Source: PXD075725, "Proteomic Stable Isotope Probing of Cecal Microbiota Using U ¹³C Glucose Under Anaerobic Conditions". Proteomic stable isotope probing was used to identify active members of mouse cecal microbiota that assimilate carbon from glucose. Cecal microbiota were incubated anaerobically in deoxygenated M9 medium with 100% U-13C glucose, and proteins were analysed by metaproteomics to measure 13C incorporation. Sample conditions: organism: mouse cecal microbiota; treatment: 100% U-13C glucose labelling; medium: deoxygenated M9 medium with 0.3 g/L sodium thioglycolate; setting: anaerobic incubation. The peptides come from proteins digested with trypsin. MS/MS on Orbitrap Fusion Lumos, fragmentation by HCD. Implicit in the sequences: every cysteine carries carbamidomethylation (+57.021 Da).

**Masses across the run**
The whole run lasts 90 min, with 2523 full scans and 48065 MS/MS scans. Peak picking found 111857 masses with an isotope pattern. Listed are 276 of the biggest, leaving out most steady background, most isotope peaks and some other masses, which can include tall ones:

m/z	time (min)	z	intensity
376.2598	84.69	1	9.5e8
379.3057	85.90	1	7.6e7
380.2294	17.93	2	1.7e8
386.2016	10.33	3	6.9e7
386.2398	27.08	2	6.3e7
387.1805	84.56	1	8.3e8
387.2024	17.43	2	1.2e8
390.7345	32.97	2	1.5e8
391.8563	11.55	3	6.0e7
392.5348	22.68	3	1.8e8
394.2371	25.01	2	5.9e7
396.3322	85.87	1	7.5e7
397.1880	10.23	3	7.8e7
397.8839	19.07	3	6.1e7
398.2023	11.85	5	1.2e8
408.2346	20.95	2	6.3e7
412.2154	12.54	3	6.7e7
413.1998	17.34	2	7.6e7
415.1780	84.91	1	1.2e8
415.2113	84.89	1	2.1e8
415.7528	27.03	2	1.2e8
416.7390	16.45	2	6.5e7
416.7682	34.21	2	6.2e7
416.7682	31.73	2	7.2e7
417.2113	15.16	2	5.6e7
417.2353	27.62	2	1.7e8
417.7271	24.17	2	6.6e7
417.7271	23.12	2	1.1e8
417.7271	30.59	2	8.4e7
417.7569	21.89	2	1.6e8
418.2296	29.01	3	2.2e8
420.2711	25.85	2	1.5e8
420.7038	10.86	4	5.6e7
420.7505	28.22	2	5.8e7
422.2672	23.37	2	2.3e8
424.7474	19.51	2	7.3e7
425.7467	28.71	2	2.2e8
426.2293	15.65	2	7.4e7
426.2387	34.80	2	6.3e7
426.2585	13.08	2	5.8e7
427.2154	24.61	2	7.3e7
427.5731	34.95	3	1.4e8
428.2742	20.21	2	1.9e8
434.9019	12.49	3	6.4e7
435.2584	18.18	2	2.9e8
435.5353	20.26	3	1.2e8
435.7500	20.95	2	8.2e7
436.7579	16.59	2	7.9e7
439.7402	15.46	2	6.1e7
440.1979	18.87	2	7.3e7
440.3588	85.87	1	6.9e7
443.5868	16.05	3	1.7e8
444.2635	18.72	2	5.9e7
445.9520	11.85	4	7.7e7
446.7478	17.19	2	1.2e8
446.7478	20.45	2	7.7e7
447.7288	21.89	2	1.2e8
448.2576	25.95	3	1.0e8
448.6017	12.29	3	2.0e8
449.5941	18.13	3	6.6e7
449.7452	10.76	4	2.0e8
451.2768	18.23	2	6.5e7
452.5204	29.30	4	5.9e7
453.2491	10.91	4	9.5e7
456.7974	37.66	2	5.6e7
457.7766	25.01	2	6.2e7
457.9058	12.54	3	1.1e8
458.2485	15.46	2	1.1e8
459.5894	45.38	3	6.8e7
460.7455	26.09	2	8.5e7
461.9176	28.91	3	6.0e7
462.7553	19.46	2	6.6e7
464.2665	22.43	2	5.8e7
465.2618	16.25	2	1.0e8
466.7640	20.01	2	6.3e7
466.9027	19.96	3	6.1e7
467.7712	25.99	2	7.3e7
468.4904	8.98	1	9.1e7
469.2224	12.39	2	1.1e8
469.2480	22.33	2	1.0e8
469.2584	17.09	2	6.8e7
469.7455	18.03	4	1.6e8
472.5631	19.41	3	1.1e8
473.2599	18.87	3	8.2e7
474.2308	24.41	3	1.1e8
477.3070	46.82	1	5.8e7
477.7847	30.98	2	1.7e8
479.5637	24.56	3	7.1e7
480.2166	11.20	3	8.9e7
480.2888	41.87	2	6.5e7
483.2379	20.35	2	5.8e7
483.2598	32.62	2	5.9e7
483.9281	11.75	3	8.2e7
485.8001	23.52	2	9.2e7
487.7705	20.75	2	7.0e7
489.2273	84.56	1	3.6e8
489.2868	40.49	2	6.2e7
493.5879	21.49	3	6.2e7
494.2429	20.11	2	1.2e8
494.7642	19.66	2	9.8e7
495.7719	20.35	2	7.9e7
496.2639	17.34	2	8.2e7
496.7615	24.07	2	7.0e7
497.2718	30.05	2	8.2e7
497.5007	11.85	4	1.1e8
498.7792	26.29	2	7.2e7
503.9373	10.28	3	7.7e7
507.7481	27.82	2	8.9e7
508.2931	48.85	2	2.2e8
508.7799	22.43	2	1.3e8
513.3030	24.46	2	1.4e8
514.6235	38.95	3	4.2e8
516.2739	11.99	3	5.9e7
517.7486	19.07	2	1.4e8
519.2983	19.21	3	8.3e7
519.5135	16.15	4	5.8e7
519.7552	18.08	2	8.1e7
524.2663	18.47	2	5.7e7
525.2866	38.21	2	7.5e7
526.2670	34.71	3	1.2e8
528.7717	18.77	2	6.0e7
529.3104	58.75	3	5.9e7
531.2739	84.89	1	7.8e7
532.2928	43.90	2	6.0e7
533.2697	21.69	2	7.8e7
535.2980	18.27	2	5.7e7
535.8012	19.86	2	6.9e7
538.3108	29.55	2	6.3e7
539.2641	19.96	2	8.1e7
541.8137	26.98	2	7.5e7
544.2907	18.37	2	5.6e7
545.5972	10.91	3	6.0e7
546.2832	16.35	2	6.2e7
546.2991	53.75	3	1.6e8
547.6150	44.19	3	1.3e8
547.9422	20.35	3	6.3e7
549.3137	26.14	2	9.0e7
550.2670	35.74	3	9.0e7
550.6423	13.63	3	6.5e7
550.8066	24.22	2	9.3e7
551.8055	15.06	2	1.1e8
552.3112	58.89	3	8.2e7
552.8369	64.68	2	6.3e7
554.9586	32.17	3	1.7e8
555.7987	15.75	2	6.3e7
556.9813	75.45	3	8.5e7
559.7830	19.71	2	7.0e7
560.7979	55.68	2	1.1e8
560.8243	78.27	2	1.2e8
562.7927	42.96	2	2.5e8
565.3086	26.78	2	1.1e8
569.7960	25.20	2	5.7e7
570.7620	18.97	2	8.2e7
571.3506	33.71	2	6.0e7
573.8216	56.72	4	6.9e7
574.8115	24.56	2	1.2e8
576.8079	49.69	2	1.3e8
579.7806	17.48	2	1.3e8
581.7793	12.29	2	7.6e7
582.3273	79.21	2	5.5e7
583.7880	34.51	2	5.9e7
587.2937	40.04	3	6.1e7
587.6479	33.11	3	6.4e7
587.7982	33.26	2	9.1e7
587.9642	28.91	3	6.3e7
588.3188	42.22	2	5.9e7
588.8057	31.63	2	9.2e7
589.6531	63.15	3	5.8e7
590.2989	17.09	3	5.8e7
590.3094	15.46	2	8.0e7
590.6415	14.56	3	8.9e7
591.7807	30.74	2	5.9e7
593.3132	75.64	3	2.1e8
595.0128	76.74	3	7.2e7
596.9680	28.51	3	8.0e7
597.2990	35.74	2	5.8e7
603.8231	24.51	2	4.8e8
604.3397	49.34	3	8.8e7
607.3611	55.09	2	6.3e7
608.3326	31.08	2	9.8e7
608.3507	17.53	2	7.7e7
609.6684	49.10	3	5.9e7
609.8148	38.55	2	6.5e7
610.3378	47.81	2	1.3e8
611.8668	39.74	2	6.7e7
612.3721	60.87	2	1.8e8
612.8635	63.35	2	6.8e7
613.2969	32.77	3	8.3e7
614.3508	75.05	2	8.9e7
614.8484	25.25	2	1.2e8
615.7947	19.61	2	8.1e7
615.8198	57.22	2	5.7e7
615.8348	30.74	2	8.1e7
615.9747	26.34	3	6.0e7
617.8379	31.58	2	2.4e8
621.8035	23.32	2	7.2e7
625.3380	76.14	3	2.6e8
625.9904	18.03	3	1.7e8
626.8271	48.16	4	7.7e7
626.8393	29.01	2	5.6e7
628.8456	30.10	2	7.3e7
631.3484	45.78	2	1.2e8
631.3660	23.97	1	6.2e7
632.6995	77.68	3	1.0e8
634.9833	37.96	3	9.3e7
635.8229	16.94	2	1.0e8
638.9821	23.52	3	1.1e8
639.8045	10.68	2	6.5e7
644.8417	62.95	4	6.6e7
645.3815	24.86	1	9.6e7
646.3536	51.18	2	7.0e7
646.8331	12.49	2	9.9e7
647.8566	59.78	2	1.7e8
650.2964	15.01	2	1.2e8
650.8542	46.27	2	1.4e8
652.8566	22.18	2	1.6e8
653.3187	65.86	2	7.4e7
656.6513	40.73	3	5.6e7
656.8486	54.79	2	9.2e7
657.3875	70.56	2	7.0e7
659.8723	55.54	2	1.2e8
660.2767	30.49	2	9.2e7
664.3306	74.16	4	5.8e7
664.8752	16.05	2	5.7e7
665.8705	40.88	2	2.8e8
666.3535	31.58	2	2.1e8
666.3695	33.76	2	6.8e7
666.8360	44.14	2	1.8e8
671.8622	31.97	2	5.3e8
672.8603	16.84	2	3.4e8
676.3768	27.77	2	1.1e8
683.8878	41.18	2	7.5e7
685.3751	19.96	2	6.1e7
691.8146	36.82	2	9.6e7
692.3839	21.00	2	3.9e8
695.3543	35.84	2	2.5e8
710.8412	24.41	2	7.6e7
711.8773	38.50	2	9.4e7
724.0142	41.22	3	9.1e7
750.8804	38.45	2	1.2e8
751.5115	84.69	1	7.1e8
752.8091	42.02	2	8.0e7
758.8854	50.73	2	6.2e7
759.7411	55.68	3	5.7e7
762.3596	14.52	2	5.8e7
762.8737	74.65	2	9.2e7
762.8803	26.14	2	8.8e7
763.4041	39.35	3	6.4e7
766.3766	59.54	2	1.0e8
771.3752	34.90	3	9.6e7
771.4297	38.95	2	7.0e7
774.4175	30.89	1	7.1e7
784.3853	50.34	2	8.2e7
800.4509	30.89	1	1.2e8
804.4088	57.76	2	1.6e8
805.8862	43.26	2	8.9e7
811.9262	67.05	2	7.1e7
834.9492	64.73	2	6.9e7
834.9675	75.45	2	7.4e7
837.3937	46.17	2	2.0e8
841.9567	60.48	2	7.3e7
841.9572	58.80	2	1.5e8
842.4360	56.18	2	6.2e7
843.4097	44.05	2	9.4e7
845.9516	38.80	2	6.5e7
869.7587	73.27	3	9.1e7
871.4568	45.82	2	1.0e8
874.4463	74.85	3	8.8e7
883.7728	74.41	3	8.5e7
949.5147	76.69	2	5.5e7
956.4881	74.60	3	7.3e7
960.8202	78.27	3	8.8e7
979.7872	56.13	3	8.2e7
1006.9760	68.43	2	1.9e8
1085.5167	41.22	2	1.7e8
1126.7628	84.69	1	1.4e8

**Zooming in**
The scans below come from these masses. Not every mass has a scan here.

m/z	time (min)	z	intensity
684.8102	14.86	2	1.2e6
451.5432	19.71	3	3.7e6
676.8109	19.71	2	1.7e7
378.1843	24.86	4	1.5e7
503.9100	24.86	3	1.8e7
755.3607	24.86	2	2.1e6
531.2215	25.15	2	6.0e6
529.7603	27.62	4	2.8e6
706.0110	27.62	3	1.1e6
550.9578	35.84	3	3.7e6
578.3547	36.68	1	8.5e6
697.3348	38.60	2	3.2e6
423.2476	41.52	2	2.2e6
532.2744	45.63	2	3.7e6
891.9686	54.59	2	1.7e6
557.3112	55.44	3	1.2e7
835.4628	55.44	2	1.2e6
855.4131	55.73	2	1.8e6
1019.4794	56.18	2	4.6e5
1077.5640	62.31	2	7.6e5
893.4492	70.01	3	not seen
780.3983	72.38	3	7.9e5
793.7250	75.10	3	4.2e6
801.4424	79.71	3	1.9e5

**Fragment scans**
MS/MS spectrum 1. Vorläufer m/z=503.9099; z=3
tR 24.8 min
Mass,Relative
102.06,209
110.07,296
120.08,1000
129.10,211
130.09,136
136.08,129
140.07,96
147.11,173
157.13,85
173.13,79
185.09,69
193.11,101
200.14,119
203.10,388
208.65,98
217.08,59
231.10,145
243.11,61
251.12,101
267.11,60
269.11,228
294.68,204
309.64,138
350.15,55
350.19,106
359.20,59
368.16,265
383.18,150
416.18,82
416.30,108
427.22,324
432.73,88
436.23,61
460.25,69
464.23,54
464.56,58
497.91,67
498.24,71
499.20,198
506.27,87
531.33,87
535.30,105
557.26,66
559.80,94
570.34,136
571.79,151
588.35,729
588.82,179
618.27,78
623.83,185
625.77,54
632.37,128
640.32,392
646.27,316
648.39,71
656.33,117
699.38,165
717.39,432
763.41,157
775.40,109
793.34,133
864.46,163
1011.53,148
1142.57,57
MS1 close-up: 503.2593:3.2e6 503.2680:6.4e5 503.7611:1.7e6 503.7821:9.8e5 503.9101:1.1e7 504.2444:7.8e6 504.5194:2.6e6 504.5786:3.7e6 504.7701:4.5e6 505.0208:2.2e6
Matches: {"TEHMFFEGDRIK": "99%"}
Annotation: y1 (147.11), y3 (416.30), y3^2 (208.65), y4 (531.33), y5 (588.35), y5^2 (294.68), y6 (717.39), y6^2 (359.20), y7 (864.46), y7^2 (432.73), y8 (1011.53), y8^2 (506.27), y9 (1142.57), y9^2 (571.79), y10^2 (640.32), y10^3 (427.22), b2 (231.10), b3 (368.16), b4 (499.20), b5 (646.27), b6 (793.34), b10^2 (625.77), y1-H2O (129.10), y1-NH3 (130.09), y3-NH3^2 (200.14), y5-H2O (570.34), y6-H2O (699.38), y6-H2O^2 (350.19), b3-H2O (350.15), a2 (203.10), a5 (618.27), prec-H2O^3 (497.91), EH internal (267.11), HM internal (269.11), HMF internal (416.18), imm. E (102.06), imm. H (110.07), imm. F (120.08), prec-H2O^3 isotope (498.24)

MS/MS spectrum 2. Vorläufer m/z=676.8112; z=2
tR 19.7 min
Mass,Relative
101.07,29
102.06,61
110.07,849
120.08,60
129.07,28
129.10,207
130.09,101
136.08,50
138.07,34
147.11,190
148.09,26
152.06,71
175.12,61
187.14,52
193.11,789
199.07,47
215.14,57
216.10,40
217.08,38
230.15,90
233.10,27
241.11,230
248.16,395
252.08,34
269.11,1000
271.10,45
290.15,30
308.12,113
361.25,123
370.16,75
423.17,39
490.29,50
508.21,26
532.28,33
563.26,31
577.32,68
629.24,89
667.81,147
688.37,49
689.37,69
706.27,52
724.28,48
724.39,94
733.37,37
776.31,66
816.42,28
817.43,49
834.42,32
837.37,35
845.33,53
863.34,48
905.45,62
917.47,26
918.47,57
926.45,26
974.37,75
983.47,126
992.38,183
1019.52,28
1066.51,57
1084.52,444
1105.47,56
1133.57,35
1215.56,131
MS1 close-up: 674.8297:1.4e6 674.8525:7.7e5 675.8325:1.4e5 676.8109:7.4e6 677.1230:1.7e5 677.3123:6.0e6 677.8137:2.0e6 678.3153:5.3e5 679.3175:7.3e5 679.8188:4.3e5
Matches: {"HMTGSDFSEITK": "99%"}
Annotation: y1 (147.11), y2 (248.16), y3 (361.25), y4 (490.29), y5 (577.32), y6 (724.39), y8 (926.45), y9 (983.47), y10 (1084.52), y11 (1215.56), b2 (269.11), b3 (370.16), b6 (629.24), b7 (776.31), b8 (863.34), b9 (992.38), b10 (1105.47), y1-H2O (129.10), y1-NH3 (130.09), y2-H2O (230.15), y10-H2O (1066.51), b8-H2O (845.33), b8-H2O^2 (423.17), b9-H2O (974.37), a2 (241.11), prec-H2O^2 (667.81), IT-CO internal (187.14), SE-H2O internal (199.07), IT internal (215.14), SE internal (217.08), MT internal (233.10), imm. E (102.06), imm. H (110.07), imm. F (120.08)

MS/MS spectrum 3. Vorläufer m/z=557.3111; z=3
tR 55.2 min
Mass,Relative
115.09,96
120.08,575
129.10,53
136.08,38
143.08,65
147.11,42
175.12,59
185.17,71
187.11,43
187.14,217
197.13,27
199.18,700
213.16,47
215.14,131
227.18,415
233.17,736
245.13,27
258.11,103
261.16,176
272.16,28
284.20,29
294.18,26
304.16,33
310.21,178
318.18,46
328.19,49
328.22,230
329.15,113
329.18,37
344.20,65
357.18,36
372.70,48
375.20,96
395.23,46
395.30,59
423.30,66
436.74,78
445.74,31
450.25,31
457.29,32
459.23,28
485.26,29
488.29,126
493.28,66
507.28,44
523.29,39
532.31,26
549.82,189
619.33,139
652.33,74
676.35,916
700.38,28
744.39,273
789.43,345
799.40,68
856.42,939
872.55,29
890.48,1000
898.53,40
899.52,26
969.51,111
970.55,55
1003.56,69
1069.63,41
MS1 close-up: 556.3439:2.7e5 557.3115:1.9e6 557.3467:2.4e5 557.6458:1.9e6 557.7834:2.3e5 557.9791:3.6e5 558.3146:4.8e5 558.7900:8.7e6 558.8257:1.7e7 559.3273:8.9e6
Matches: {"AADVIMVLIPDEKQK": "90%"}
Annotation: y1 (147.11), y4 (532.31), y6 (744.39), y6^2 (372.70), y8 (970.55), y9 (1069.63), b2 (143.08), b3 (258.11), b4 (357.18), b7 (700.38), y1-H2O (129.10), a2 (115.09), a4 (329.18)

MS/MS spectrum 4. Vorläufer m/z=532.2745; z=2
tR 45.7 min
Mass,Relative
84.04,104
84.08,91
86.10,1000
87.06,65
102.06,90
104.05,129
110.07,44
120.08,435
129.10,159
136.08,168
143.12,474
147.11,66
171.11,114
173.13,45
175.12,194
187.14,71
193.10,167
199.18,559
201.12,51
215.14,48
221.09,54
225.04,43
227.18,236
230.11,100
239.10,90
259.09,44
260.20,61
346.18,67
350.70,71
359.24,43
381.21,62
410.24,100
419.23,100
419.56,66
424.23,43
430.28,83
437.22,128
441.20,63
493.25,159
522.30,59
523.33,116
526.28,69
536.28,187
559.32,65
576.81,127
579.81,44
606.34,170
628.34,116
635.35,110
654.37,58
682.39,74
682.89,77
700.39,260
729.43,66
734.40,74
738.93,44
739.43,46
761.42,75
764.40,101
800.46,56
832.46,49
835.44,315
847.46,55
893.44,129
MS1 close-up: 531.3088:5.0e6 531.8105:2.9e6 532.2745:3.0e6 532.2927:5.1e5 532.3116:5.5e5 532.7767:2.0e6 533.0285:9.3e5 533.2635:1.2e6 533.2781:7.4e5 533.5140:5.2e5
Matches: {"GIEEVVFDR": "99%"}
Annotation: y1 (175.12), y3 (437.22), y4 (536.28), y5 (635.35), y6 (764.40), y7 (893.44), b2 (171.11), a2 (143.12), imm. E-H2O (84.04), imm. L/I (86.10), imm. E (102.06), imm. F (120.08)

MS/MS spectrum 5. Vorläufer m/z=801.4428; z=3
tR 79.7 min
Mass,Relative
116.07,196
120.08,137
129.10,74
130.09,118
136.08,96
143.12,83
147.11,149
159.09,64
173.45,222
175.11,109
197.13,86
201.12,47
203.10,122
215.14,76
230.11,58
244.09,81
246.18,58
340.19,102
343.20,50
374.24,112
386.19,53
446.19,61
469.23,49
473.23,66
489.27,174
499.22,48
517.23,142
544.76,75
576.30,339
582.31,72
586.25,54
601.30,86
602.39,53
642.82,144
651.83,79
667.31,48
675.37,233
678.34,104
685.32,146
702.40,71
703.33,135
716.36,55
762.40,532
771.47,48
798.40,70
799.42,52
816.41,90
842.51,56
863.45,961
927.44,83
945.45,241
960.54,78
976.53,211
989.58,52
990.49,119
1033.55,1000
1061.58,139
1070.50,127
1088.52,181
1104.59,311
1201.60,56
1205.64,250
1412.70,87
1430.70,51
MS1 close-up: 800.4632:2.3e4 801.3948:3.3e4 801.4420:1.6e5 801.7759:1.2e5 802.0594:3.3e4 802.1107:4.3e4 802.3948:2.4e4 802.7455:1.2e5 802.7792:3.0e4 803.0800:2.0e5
Matches: {"SALQNATSVAATLLTTESVVANIK": "60%"}
Annotation: y1 (147.11), y3 (374.24), y9 (960.54), y10 (1061.58), y1-H2O (129.10), y1-NH3 (130.09)

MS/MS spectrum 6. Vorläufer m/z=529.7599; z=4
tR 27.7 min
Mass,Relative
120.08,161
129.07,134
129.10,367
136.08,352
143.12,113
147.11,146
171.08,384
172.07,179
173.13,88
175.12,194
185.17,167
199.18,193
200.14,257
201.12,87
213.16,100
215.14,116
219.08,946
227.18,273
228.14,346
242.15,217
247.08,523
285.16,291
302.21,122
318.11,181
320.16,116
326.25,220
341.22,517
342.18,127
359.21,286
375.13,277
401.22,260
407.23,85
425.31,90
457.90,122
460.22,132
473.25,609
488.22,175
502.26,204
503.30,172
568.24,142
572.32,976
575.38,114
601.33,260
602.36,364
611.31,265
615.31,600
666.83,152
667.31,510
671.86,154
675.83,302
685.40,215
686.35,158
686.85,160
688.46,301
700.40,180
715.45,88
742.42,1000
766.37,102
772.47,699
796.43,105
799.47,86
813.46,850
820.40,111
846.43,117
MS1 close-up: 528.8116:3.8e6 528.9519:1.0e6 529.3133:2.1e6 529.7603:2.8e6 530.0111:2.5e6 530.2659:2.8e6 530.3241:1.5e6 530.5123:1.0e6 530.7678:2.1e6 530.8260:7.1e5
Matches: {"ISHDDVVEYDDKVVTPER": "99%"}
Annotation: y1 (175.12), y3 (401.22), y4 (502.26), y5 (601.33), y6 (700.40), y10^2 (611.31), y11^2 (675.83), b2 (201.12), b5 (568.24), b6 (667.31), b7 (766.37), y11-H2O^2 (666.83), a2 (173.13), imm. Y (136.08)
Likely also present: DMAGLVNPSR, charge 2, m/z 530.27; its peaks: b2 (247.08), b3 (318.11), y3 (359.21), b4 (375.13), y4 (473.25), b5 (488.22), y5 (572.32), y6 (685.40), y7 (742.42), y8 (813.46)

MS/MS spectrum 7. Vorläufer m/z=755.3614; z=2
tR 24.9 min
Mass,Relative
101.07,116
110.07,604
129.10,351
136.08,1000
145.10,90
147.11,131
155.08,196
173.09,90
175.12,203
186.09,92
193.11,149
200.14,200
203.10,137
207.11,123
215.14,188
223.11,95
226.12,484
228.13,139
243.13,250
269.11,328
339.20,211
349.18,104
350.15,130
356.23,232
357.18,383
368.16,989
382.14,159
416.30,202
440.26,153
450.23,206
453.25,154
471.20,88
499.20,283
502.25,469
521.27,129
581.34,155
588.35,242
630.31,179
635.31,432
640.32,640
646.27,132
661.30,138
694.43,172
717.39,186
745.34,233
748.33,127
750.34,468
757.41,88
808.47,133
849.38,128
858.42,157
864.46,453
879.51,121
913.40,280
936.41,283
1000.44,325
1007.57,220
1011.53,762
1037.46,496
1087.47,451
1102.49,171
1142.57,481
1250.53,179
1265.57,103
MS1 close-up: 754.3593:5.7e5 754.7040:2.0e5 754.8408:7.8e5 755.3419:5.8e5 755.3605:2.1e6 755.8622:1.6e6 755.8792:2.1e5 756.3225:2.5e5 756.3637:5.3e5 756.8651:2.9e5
The same neutral mass as scan 1, at another charge and at about the same time. Recurring here: that scan's y1, y3, y5, y6, y7, y8, y9 and y10^2.
Matches: {"TEHMFFEGDRIK": "99%"}
Annotation: y1 (147.11), y3 (416.30), y5 (588.35), y6 (717.39), y7 (864.46), y8 (1011.53), y9 (1142.57), y10^2 (640.32), b3 (368.16), b4 (499.20), b5 (646.27), b10 (1250.53), y1-H2O (129.10), b3-H2O (350.15), a2 (203.10), a4 (471.20), imm. H (110.07)
Likely also present: IENITSTSPEMER, charge 2, m/z 753.86; its peaks: y1 (175.12), b2 (243.13), b3 (357.18), y5 (661.30), y6 (748.33), y7 (849.38), y8 (936.41), y9 (1037.46)

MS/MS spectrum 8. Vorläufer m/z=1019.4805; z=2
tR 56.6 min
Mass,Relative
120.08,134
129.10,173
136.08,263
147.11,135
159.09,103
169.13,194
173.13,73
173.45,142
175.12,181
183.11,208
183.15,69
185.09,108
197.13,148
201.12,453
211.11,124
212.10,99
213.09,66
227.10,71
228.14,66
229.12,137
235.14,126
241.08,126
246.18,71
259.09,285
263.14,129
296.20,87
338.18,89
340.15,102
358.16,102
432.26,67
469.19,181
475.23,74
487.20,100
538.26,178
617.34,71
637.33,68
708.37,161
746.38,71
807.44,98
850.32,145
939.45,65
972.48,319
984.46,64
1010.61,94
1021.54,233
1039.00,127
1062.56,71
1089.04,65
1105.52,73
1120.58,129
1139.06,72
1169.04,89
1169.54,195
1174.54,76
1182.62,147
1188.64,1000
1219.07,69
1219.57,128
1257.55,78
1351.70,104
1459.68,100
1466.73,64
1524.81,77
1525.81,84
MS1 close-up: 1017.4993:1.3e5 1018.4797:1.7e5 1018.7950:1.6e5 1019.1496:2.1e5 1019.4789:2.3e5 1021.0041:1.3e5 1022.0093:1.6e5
Matches: {"AADGEENYPGNLVAVAEYR": "90%"}
Annotation: y1 (175.12), y2 (338.18), y4 (538.26), y5 (637.33), y6 (708.37), y7 (807.44), y11 (1188.64), y12 (1351.70), b8 (850.32), imm. Y (136.08)

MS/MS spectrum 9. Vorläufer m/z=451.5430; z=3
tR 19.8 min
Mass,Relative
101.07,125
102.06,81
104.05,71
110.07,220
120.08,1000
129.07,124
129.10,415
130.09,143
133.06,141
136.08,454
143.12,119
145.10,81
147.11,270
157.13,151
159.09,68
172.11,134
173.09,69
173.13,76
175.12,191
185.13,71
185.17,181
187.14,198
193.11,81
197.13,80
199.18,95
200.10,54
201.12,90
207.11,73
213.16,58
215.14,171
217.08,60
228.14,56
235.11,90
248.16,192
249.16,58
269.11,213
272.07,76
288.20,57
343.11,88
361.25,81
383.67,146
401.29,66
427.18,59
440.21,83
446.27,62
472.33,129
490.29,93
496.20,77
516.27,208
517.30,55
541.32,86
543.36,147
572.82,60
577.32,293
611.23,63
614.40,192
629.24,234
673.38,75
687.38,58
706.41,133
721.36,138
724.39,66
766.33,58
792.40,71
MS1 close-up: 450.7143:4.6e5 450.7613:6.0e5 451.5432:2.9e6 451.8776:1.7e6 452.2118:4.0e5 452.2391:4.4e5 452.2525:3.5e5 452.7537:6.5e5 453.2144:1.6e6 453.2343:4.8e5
Same neutral mass as scan 2, at another charge and at about the same time. The peaks in common include that scan's b2, b6, y1, y2, y3, y4, y5 and y6.
Matches: {"HMTGSDFSEITK": "99%"}
Annotation: y1 (147.11), y2 (248.16), y3 (361.25), y4 (490.29), y5 (577.32), y6 (724.39), b2 (269.11), b4 (427.18), b6 (629.24), y1-H2O (129.10), y1-NH3 (130.09), b5-H2O (496.20), b6-H2O (611.23), imm. E (102.06), imm. M (104.05), imm. H (110.07), imm. F (120.08)

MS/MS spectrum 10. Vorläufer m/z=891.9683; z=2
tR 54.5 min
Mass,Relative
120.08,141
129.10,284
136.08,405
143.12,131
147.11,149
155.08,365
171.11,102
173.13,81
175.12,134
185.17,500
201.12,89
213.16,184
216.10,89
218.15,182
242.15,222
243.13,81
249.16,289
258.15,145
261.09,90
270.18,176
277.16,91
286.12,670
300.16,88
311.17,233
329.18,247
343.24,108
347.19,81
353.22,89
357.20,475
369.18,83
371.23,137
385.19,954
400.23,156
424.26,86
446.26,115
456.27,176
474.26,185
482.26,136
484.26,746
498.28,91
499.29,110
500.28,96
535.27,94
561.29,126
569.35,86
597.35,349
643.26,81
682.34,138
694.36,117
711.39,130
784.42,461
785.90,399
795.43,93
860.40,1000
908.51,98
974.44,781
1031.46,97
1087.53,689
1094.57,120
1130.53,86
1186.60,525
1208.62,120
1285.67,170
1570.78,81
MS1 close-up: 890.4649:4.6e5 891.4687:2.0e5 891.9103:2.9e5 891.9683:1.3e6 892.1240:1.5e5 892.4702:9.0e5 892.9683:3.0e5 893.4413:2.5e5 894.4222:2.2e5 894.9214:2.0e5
Matches: {"VIPGMVVINPSDDVEAK": "99%"}
Annotation: y1 (147.11), y2 (218.15), y3 (347.19), y4 (446.26), y5 (561.29), y8 (860.40), y9 (974.44), y10 (1087.53), y11 (1186.60), y12 (1285.67), y15 (1570.78), y15^2 (785.90), b2 (213.16), b5 (498.28), b6 (597.35), y1-H2O (129.10), y2-NH3 (201.12), y3-H2O (329.18), a2 (185.17), a6 (569.35), PGM internal (286.12), VEA internal (300.16), PGMV internal (385.19), VINP internal (424.26), PGMVV internal (484.26), PSDDVE internal (643.26)
Likely also present: LYNDANGELLFEATSK, charge 2, m/z 892.94; its peaks: b2 (277.16), y5 (535.27), y6 (682.34), y7 (795.43), y8 (908.51), y10 (1094.57), y11 (1208.62)

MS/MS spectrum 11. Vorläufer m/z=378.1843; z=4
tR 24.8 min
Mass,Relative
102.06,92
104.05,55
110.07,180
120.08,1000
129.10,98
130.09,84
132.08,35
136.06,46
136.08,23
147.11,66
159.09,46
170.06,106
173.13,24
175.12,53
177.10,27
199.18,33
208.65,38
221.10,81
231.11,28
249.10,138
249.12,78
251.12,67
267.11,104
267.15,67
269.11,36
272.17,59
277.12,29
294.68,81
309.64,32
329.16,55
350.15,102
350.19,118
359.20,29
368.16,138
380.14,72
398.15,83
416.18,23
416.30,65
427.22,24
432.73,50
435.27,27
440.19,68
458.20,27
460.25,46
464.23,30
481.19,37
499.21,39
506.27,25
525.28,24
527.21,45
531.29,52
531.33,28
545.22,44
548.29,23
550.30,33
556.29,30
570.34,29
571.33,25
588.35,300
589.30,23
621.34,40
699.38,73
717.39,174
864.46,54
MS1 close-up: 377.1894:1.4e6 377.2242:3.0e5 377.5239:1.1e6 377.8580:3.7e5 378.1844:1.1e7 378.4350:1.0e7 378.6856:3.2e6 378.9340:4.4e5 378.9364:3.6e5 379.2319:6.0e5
Same neutral mass as scan 7, at another charge and at about the same time. The peaks in common include scan 7's b3, y1, y3, y5, y6 and y7.
Matches: {"TEHMFFEGDRIK": "99%"}
Annotation: y1 (147.11), y3 (416.30), y3^2 (208.65), y4 (531.33), y5 (588.35), y5^2 (294.68), y6 (717.39), y6^2 (359.20), y7 (864.46), y7^2 (432.73), y8^2 (506.27), y10^3 (427.22), b3 (368.16), y1-H2O (129.10), y1-NH3 (130.09), y5-H2O (570.34), y5-NH3 (571.33), y6-H2O (699.38), y6-H2O^2 (350.19), b3-H2O (350.15), b4-H2O (481.19), EH-H2O internal (249.10), FE-CO internal (249.12), EH internal (267.11), HM internal (269.11), FE internal (277.12), GDR internal (329.16), EHM-H2O internal (380.14), EHM internal (398.15), HMF internal (416.18), EGDR internal (458.20), EHMF internal (545.22), imm. E (102.06), imm. M (104.05), imm. H (110.07), imm. F (120.08)

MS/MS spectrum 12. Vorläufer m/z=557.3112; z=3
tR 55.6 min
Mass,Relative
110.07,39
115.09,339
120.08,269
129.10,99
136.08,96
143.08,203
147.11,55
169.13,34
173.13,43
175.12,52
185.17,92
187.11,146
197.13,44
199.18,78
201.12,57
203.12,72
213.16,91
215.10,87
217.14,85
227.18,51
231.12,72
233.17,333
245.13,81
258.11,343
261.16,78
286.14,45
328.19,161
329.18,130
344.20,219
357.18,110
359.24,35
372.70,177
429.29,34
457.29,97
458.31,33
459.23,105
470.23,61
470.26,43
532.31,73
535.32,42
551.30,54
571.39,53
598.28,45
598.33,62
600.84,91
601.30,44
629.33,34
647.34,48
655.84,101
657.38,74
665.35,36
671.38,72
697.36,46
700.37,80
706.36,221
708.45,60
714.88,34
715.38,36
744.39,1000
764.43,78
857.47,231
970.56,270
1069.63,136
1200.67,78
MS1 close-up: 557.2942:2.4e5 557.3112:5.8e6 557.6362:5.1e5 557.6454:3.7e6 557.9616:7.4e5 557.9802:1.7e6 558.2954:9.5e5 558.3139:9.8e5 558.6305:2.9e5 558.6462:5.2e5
The same precursor as scan 3 and at about the same time. Shared peaks include that scan's b4, b7, y1, y4, y6, y6^2, y8 and y9.
Matches: {"AADVIMVLIPDEKQK": "99%"}
Annotation: y1 (147.11), y4 (532.31), y5 (647.34), y6 (744.39), y6^2 (372.70), y7 (857.47), y8 (970.56), y9 (1069.63), y9^2 (535.32), y10 (1200.67), y10^2 (600.84), y11^2 (657.38), y13^2 (764.43), b2 (143.08), b3 (258.11), b4 (357.18), b5 (470.26), b6 (601.30), b7 (700.37), y1-H2O (129.10), a2 (115.09), a4 (329.18), VI-CO internal (185.17), DV-CO internal (187.11), LI-CO internal (199.18), MV-CO internal (203.12), VI internal (213.16), DV internal (215.10), IM-CO internal (217.14), LI internal (227.18), MV internal (231.12), IM internal (245.13), ADV internal (286.14), DVI internal (328.19), VIM internal (344.20), IMVL internal (457.29), DVIM internal (459.23), PDEK internal (470.23), PDEKQ internal (598.28)

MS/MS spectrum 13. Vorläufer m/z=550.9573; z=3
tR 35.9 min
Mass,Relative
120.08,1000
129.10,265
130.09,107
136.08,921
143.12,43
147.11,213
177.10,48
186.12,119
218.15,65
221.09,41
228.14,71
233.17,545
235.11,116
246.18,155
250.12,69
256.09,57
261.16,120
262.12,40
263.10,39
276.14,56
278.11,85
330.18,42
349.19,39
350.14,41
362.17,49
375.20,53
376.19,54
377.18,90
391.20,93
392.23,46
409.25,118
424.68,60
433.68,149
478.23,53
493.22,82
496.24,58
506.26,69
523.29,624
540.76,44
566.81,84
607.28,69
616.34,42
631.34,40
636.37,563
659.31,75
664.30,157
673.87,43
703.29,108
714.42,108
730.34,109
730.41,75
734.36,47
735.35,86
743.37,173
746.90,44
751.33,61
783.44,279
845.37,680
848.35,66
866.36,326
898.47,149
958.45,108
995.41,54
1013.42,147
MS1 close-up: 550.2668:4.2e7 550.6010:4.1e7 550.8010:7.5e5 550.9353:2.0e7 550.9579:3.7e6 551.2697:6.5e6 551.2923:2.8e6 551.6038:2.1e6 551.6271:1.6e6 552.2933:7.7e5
Matches: {"GTFNVVAVKAPGYGDR": "90%"}
Annotation: y6 (664.30), y7 (735.35), y11^2 (566.81), y12^2 (616.34), y14^2 (746.90), GYG internal (278.11), imm. F (120.08), imm. Y (136.08)
Likely also present: YGKEEGSDFINYVK, charge 3, m/z 550.27; its peaks: y1 (147.11), b2 (221.09), y2 (246.18), b3 (349.19), y3 (409.25), b4 (478.23), y4 (523.29), b5 (607.28), y5 (636.37), b7 (751.33), y6 (783.44), b8 (866.36), y7 (898.47), b9 (1013.42)

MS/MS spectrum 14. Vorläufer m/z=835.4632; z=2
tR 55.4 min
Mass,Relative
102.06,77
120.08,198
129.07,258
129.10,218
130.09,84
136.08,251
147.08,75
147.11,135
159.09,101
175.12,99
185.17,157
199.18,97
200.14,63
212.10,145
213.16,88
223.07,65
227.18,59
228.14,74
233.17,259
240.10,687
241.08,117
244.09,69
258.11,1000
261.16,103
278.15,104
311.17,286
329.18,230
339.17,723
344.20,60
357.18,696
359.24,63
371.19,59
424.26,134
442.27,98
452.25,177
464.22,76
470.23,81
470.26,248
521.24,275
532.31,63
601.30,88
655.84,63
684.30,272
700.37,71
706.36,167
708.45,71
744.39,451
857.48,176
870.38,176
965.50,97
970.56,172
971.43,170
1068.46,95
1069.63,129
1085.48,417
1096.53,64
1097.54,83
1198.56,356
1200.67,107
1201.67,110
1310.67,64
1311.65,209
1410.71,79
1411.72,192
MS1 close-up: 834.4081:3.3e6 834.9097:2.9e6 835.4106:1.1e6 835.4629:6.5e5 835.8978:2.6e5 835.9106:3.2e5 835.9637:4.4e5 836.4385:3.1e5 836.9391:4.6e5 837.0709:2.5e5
The same neutral mass as scan 12, at another charge and at about the same time. Shared peaks include that scan's b7, y1, y4, y6, y7, y8, y9 and y10.
Matches: {"AADVIMVLIPDEKQK": "99%"}
Annotation: y1 (147.11), y4 (532.31), y6 (744.39), y7 (857.48), y8 (970.56), y9 (1069.63), y10 (1200.67), b3 (258.11), b4 (357.18), b5 (470.26), b6 (601.30), b7 (700.37), y1-H2O (129.10), y1-NH3 (130.09), b3-H2O (240.10), b4-H2O (339.17), b5-H2O (452.25), a4 (329.18), a5 (442.27), VI-CO internal (185.17), LI-CO internal (199.18), VI internal (213.16), LI internal (227.18), VIM internal (344.20), PDEK internal (470.23), imm. E (102.06), y10 isotope (1201.67)

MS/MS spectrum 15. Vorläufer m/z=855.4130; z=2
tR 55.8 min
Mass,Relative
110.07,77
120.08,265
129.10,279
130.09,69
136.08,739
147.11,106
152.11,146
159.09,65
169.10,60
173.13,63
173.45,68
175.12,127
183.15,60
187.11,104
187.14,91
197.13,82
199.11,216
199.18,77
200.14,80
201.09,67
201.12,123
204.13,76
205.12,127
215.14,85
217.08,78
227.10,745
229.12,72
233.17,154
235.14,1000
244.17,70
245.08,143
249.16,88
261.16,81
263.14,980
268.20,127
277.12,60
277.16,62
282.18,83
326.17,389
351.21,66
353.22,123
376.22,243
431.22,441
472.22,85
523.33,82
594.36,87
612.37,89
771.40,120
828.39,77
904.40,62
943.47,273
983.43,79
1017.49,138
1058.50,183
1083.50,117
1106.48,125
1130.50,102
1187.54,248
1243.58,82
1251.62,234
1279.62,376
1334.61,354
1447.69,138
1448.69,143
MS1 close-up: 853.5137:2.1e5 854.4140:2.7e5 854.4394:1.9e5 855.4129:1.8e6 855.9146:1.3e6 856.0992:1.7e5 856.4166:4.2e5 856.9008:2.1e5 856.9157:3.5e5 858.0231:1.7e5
Matches: {"VYLFEDCRPVPEVS": "99%"}
Annotation: y2 (205.12), y4 (431.22), y8 (943.47), y9 (1058.50), y10 (1187.54), y11 (1334.61), y12 (1447.69), b2 (263.14), b3 (376.22), b8 (1083.50), b10 (1279.62), y2-H2O (187.11), a2 (235.14), a10 (1251.62), PV internal (197.13), PE-CO internal (199.11), EV-CO internal (201.12), ED-CO internal (217.08), PE internal (227.10), EV internal (229.12), LF-CO internal (233.17), ED internal (245.08), YL-CO internal (249.16), LF internal (261.16), FE internal (277.12), YL internal (277.16), VPE internal (326.17), imm. F (120.08), imm. Y (136.08), y12 isotope (1448.69)

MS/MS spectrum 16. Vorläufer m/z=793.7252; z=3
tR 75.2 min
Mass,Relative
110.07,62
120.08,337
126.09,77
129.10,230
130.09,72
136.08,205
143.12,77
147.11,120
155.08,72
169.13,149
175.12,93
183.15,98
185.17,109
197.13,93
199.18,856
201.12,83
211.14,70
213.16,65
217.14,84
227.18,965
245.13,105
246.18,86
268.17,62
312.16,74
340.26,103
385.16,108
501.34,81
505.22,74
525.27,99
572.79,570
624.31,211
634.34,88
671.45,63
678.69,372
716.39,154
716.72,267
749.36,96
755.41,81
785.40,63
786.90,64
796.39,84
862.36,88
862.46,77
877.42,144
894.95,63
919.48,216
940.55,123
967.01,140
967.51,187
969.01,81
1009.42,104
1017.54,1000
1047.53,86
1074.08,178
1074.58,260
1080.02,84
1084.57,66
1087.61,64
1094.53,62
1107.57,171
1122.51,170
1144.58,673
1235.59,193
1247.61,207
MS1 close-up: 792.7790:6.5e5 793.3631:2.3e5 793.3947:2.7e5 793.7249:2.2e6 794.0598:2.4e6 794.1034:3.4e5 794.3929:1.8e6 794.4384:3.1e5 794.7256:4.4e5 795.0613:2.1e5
Matches: {"KNEMMNNFLLPGLQDLCVSR": "90%"}
Annotation: y1 (175.12), y5 (634.34), y6 (749.36), y7 (877.42), y9 (1047.53), y10 (1144.58), y10^2 (572.79), b7 (862.36), b8 (1009.42), b8^2 (505.22), b9 (1122.51), b10 (1235.59), b19-NH3^2 (1094.53), LPG internal (268.17), imm. F (120.08)

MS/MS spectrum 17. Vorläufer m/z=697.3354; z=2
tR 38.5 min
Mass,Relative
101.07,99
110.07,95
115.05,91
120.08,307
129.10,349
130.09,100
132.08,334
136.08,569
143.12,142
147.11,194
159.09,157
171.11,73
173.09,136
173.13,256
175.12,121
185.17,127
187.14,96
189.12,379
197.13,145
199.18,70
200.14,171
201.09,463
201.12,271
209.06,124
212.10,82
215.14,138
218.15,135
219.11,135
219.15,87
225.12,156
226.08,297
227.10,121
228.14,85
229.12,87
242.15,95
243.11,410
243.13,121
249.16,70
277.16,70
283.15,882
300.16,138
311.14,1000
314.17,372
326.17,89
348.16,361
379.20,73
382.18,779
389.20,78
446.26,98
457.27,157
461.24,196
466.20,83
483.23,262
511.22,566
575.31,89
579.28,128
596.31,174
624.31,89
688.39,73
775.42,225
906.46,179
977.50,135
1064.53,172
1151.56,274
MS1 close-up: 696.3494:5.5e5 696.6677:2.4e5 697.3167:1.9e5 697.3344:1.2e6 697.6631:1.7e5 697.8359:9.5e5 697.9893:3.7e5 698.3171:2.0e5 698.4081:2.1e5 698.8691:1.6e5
Matches: {"NQSSAMSLEDLAK": "99%"}
Annotation: y1 (147.11), y2 (218.15), y4 (446.26), y5 (575.31), y6 (688.39), y7 (775.42), y8 (906.46), y9 (977.50), y10 (1064.53), y11 (1151.56), b2 (243.11), y1-H2O (129.10), y1-NH3 (130.09), y2-H2O (200.14), y2-NH3 (201.12), b2-NH3 (226.08), imm. Q (101.07)

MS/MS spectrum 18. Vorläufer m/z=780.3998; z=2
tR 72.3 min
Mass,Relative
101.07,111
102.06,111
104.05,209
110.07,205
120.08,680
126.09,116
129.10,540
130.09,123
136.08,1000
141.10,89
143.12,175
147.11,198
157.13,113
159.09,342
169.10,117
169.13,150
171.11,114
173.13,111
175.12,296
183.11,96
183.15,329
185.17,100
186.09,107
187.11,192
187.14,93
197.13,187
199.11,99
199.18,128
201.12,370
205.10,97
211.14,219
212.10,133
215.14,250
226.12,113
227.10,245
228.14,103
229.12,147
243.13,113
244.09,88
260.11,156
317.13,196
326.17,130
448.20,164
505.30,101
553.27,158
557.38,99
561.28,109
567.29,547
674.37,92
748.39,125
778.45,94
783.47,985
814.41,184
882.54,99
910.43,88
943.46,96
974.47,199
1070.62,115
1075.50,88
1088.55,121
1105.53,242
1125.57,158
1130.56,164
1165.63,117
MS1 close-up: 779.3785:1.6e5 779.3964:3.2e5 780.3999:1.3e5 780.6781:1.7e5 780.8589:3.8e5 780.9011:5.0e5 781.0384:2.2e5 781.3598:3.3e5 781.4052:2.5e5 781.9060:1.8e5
Matches: {"FGIWIEPEMVNPK": "25%", "FGLWIEPEMVNPK": "25%"}
Annotation for the leading candidate: y1 (147.11), y7 (814.41), y8 (943.46), b2 (205.10), y1-H2O (129.10), y1-NH3 (130.09), imm. E (102.06), imm. M (104.05), imm. F (120.08), imm. W (159.09)

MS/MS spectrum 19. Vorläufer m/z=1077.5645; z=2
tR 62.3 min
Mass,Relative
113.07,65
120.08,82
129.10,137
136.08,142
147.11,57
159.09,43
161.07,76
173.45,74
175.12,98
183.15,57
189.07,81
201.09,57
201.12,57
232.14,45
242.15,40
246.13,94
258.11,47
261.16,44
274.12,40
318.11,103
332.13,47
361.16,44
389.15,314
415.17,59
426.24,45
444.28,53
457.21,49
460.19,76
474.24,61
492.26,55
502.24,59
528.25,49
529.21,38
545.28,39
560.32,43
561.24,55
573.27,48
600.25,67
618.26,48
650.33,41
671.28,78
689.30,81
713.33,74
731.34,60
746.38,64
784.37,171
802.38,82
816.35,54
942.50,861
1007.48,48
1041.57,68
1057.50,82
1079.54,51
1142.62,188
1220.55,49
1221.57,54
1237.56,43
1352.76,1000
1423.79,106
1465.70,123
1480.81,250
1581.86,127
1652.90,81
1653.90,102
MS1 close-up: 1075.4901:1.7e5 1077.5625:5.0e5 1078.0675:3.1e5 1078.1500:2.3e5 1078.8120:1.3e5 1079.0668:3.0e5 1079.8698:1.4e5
Matches: none found

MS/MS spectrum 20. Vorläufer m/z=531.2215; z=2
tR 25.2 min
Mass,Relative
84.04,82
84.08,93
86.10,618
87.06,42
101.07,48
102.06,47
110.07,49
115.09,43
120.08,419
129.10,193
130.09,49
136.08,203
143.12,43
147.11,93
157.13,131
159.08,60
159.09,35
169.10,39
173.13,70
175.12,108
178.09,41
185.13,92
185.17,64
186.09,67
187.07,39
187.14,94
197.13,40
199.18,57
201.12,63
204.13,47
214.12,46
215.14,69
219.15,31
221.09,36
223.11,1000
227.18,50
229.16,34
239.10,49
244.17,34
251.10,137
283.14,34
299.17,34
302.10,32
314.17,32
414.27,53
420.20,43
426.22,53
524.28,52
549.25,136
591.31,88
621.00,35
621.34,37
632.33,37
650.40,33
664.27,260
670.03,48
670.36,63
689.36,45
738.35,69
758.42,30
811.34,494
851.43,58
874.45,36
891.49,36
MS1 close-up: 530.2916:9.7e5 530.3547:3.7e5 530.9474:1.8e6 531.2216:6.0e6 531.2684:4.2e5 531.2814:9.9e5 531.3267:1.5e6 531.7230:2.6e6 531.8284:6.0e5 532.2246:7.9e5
Matches: {"SYFDENMR": "99%"}
Annotation: y1 (175.12), y3 (420.20), y4 (549.25), y5 (664.27), y6 (811.34), b2 (251.10), a2 (223.11), imm. E-H2O (84.04), imm. N (87.06), imm. E (102.06), imm. F (120.08), imm. Y (136.08)

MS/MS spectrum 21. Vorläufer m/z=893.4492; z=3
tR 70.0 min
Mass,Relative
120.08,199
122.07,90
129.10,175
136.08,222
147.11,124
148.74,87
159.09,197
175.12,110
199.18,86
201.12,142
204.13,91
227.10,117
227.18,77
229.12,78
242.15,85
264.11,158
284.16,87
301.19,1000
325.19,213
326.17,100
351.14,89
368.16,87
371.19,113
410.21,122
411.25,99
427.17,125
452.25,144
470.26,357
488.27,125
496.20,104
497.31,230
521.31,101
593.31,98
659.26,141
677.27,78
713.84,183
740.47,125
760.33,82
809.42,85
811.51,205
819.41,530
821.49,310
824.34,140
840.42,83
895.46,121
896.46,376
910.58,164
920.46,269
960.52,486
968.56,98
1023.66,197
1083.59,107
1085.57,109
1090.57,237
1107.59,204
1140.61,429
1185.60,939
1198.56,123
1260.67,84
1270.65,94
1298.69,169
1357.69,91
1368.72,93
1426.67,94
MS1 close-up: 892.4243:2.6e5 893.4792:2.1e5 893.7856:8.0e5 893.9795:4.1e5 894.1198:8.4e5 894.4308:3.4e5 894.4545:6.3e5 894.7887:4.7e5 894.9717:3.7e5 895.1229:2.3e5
Matches: {"KKYEIM(ox)YIVNANVDDAAFDALEK selected as M+2": "25%"}
Annotation: y1 (147.11), b2^2 (129.10), b6 (809.42), b8 (1085.57), b10 (1298.69), b14-H2O^2 (840.42), imm. F (120.08), imm. Y (136.08)

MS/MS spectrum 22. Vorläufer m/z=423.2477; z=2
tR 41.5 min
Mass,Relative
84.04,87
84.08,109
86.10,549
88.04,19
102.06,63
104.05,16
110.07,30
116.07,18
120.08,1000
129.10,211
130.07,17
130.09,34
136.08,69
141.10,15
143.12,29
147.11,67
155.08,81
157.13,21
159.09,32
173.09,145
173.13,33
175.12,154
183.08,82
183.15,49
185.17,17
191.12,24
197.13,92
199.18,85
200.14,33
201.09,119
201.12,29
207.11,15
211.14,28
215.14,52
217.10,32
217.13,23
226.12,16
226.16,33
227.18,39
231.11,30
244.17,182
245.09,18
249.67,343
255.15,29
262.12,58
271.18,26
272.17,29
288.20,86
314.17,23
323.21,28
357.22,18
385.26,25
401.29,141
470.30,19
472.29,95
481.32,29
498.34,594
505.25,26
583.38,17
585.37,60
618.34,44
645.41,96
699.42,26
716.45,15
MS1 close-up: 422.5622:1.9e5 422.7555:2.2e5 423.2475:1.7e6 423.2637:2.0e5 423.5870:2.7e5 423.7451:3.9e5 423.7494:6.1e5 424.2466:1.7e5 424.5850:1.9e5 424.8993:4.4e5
Matches: {"EAFPLLR": "50%", "EAFPLIR": "50%"}
Annotation for the leading candidate: y1 (175.12), y2 (288.20), y3 (401.29), y4 (498.34), y4^2 (249.67), y5 (645.41), y5^2 (323.21), y6 (716.45), b2 (201.09), y2-NH3 (271.18), y4-NH3 (481.32), y6-NH3 (699.42), b2-H2O (183.08), a1 (102.06), a2 (173.09), PL-CO internal (183.15), LL-CO internal (199.18), PL internal (211.14), LL internal (227.18), imm. E-H2O (84.04), imm. L/I (86.10), imm. F (120.08)

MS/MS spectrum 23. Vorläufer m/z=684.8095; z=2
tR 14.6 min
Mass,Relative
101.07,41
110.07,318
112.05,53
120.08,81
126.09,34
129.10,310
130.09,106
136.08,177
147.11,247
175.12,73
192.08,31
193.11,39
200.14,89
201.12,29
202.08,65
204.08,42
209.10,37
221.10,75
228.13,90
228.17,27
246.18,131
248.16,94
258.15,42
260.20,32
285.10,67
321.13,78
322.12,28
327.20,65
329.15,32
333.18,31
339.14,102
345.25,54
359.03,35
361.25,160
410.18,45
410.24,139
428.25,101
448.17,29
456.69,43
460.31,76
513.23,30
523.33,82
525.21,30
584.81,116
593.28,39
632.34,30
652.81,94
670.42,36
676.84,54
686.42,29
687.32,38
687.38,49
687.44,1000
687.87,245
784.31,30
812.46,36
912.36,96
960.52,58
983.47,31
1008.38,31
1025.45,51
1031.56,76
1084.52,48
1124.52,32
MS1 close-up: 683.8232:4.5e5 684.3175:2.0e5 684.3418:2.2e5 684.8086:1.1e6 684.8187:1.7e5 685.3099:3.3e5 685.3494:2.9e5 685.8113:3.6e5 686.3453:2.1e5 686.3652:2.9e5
Relative to scan 2, the neutral mass is about 16.00 Da heavier. Shared peaks include that scan's y1, y2, y3, y9 and y10. Moved by the same mass: that scan's b2 to 285.10, b9 to 1008.38.
Matches: {"HM(ox)TGSDFSEITK": "90%"}
Annotation: y1 (147.11), y2 (248.16), y3 (361.25), y9 (983.47), y10 (1084.52), b2 (285.10), b9 (1008.38), y1-H2O (129.10), y1-NH3 (130.09), b2-CH4SO (221.10), prec-CH4SO^2 (652.81), imm. H (110.07), imm. F (120.08)
Likely also present: SNHADMQQIVVK, charge 2, m/z 685.35; its peaks: b2 (202.08), y2 (246.18), b3 (339.14), y3 (345.25), b4 (410.18), b5 (525.21), b7 (784.31), b8 (912.36), y8 (960.52), b9 (1025.45), y9 (1031.56), b10 (1124.52)

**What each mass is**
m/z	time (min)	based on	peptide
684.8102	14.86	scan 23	HM(ox)TGSDFSEITK
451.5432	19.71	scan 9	HMTGSDFSEITK
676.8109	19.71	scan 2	HMTGSDFSEITK
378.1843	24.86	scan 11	TEHMFFEGDRIK
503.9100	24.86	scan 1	TEHMFFEGDRIK
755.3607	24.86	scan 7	TEHMFFEGDRIK
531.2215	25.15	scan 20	SYFDENMR
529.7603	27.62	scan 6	ISHDDVVEYDDKVVTPER
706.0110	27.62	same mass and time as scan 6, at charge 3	ISHDDVVEYDDKVVTPER
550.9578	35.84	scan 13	GTFNVVAVKAPGYGDR
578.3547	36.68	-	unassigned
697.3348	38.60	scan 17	NQSSAMSLEDLAK
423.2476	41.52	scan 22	EAFPLLR (I or L uncertain)
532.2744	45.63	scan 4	GIEEVVFDR
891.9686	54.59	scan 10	VIPGMVVINPSDDVEAK
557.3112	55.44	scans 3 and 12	AADVIMVLIPDEKQK
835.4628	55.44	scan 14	AADVIMVLIPDEKQK
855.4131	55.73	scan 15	VYLFEDCRPVPEVS
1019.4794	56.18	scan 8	AADGEENYPGNLVAVAEYR
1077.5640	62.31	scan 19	unassigned
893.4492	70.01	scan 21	KKYEIM(ox)YIVNANVDDAAFDALEK selected as M+2 (only a guess)
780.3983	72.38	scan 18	FGIWIEPEMVNPK (only a guess)
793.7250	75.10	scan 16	KNEMMNNFLLPGLQDLCVSR
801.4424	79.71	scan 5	SALQNATSVAATLLTTESVVANIK (uncertain)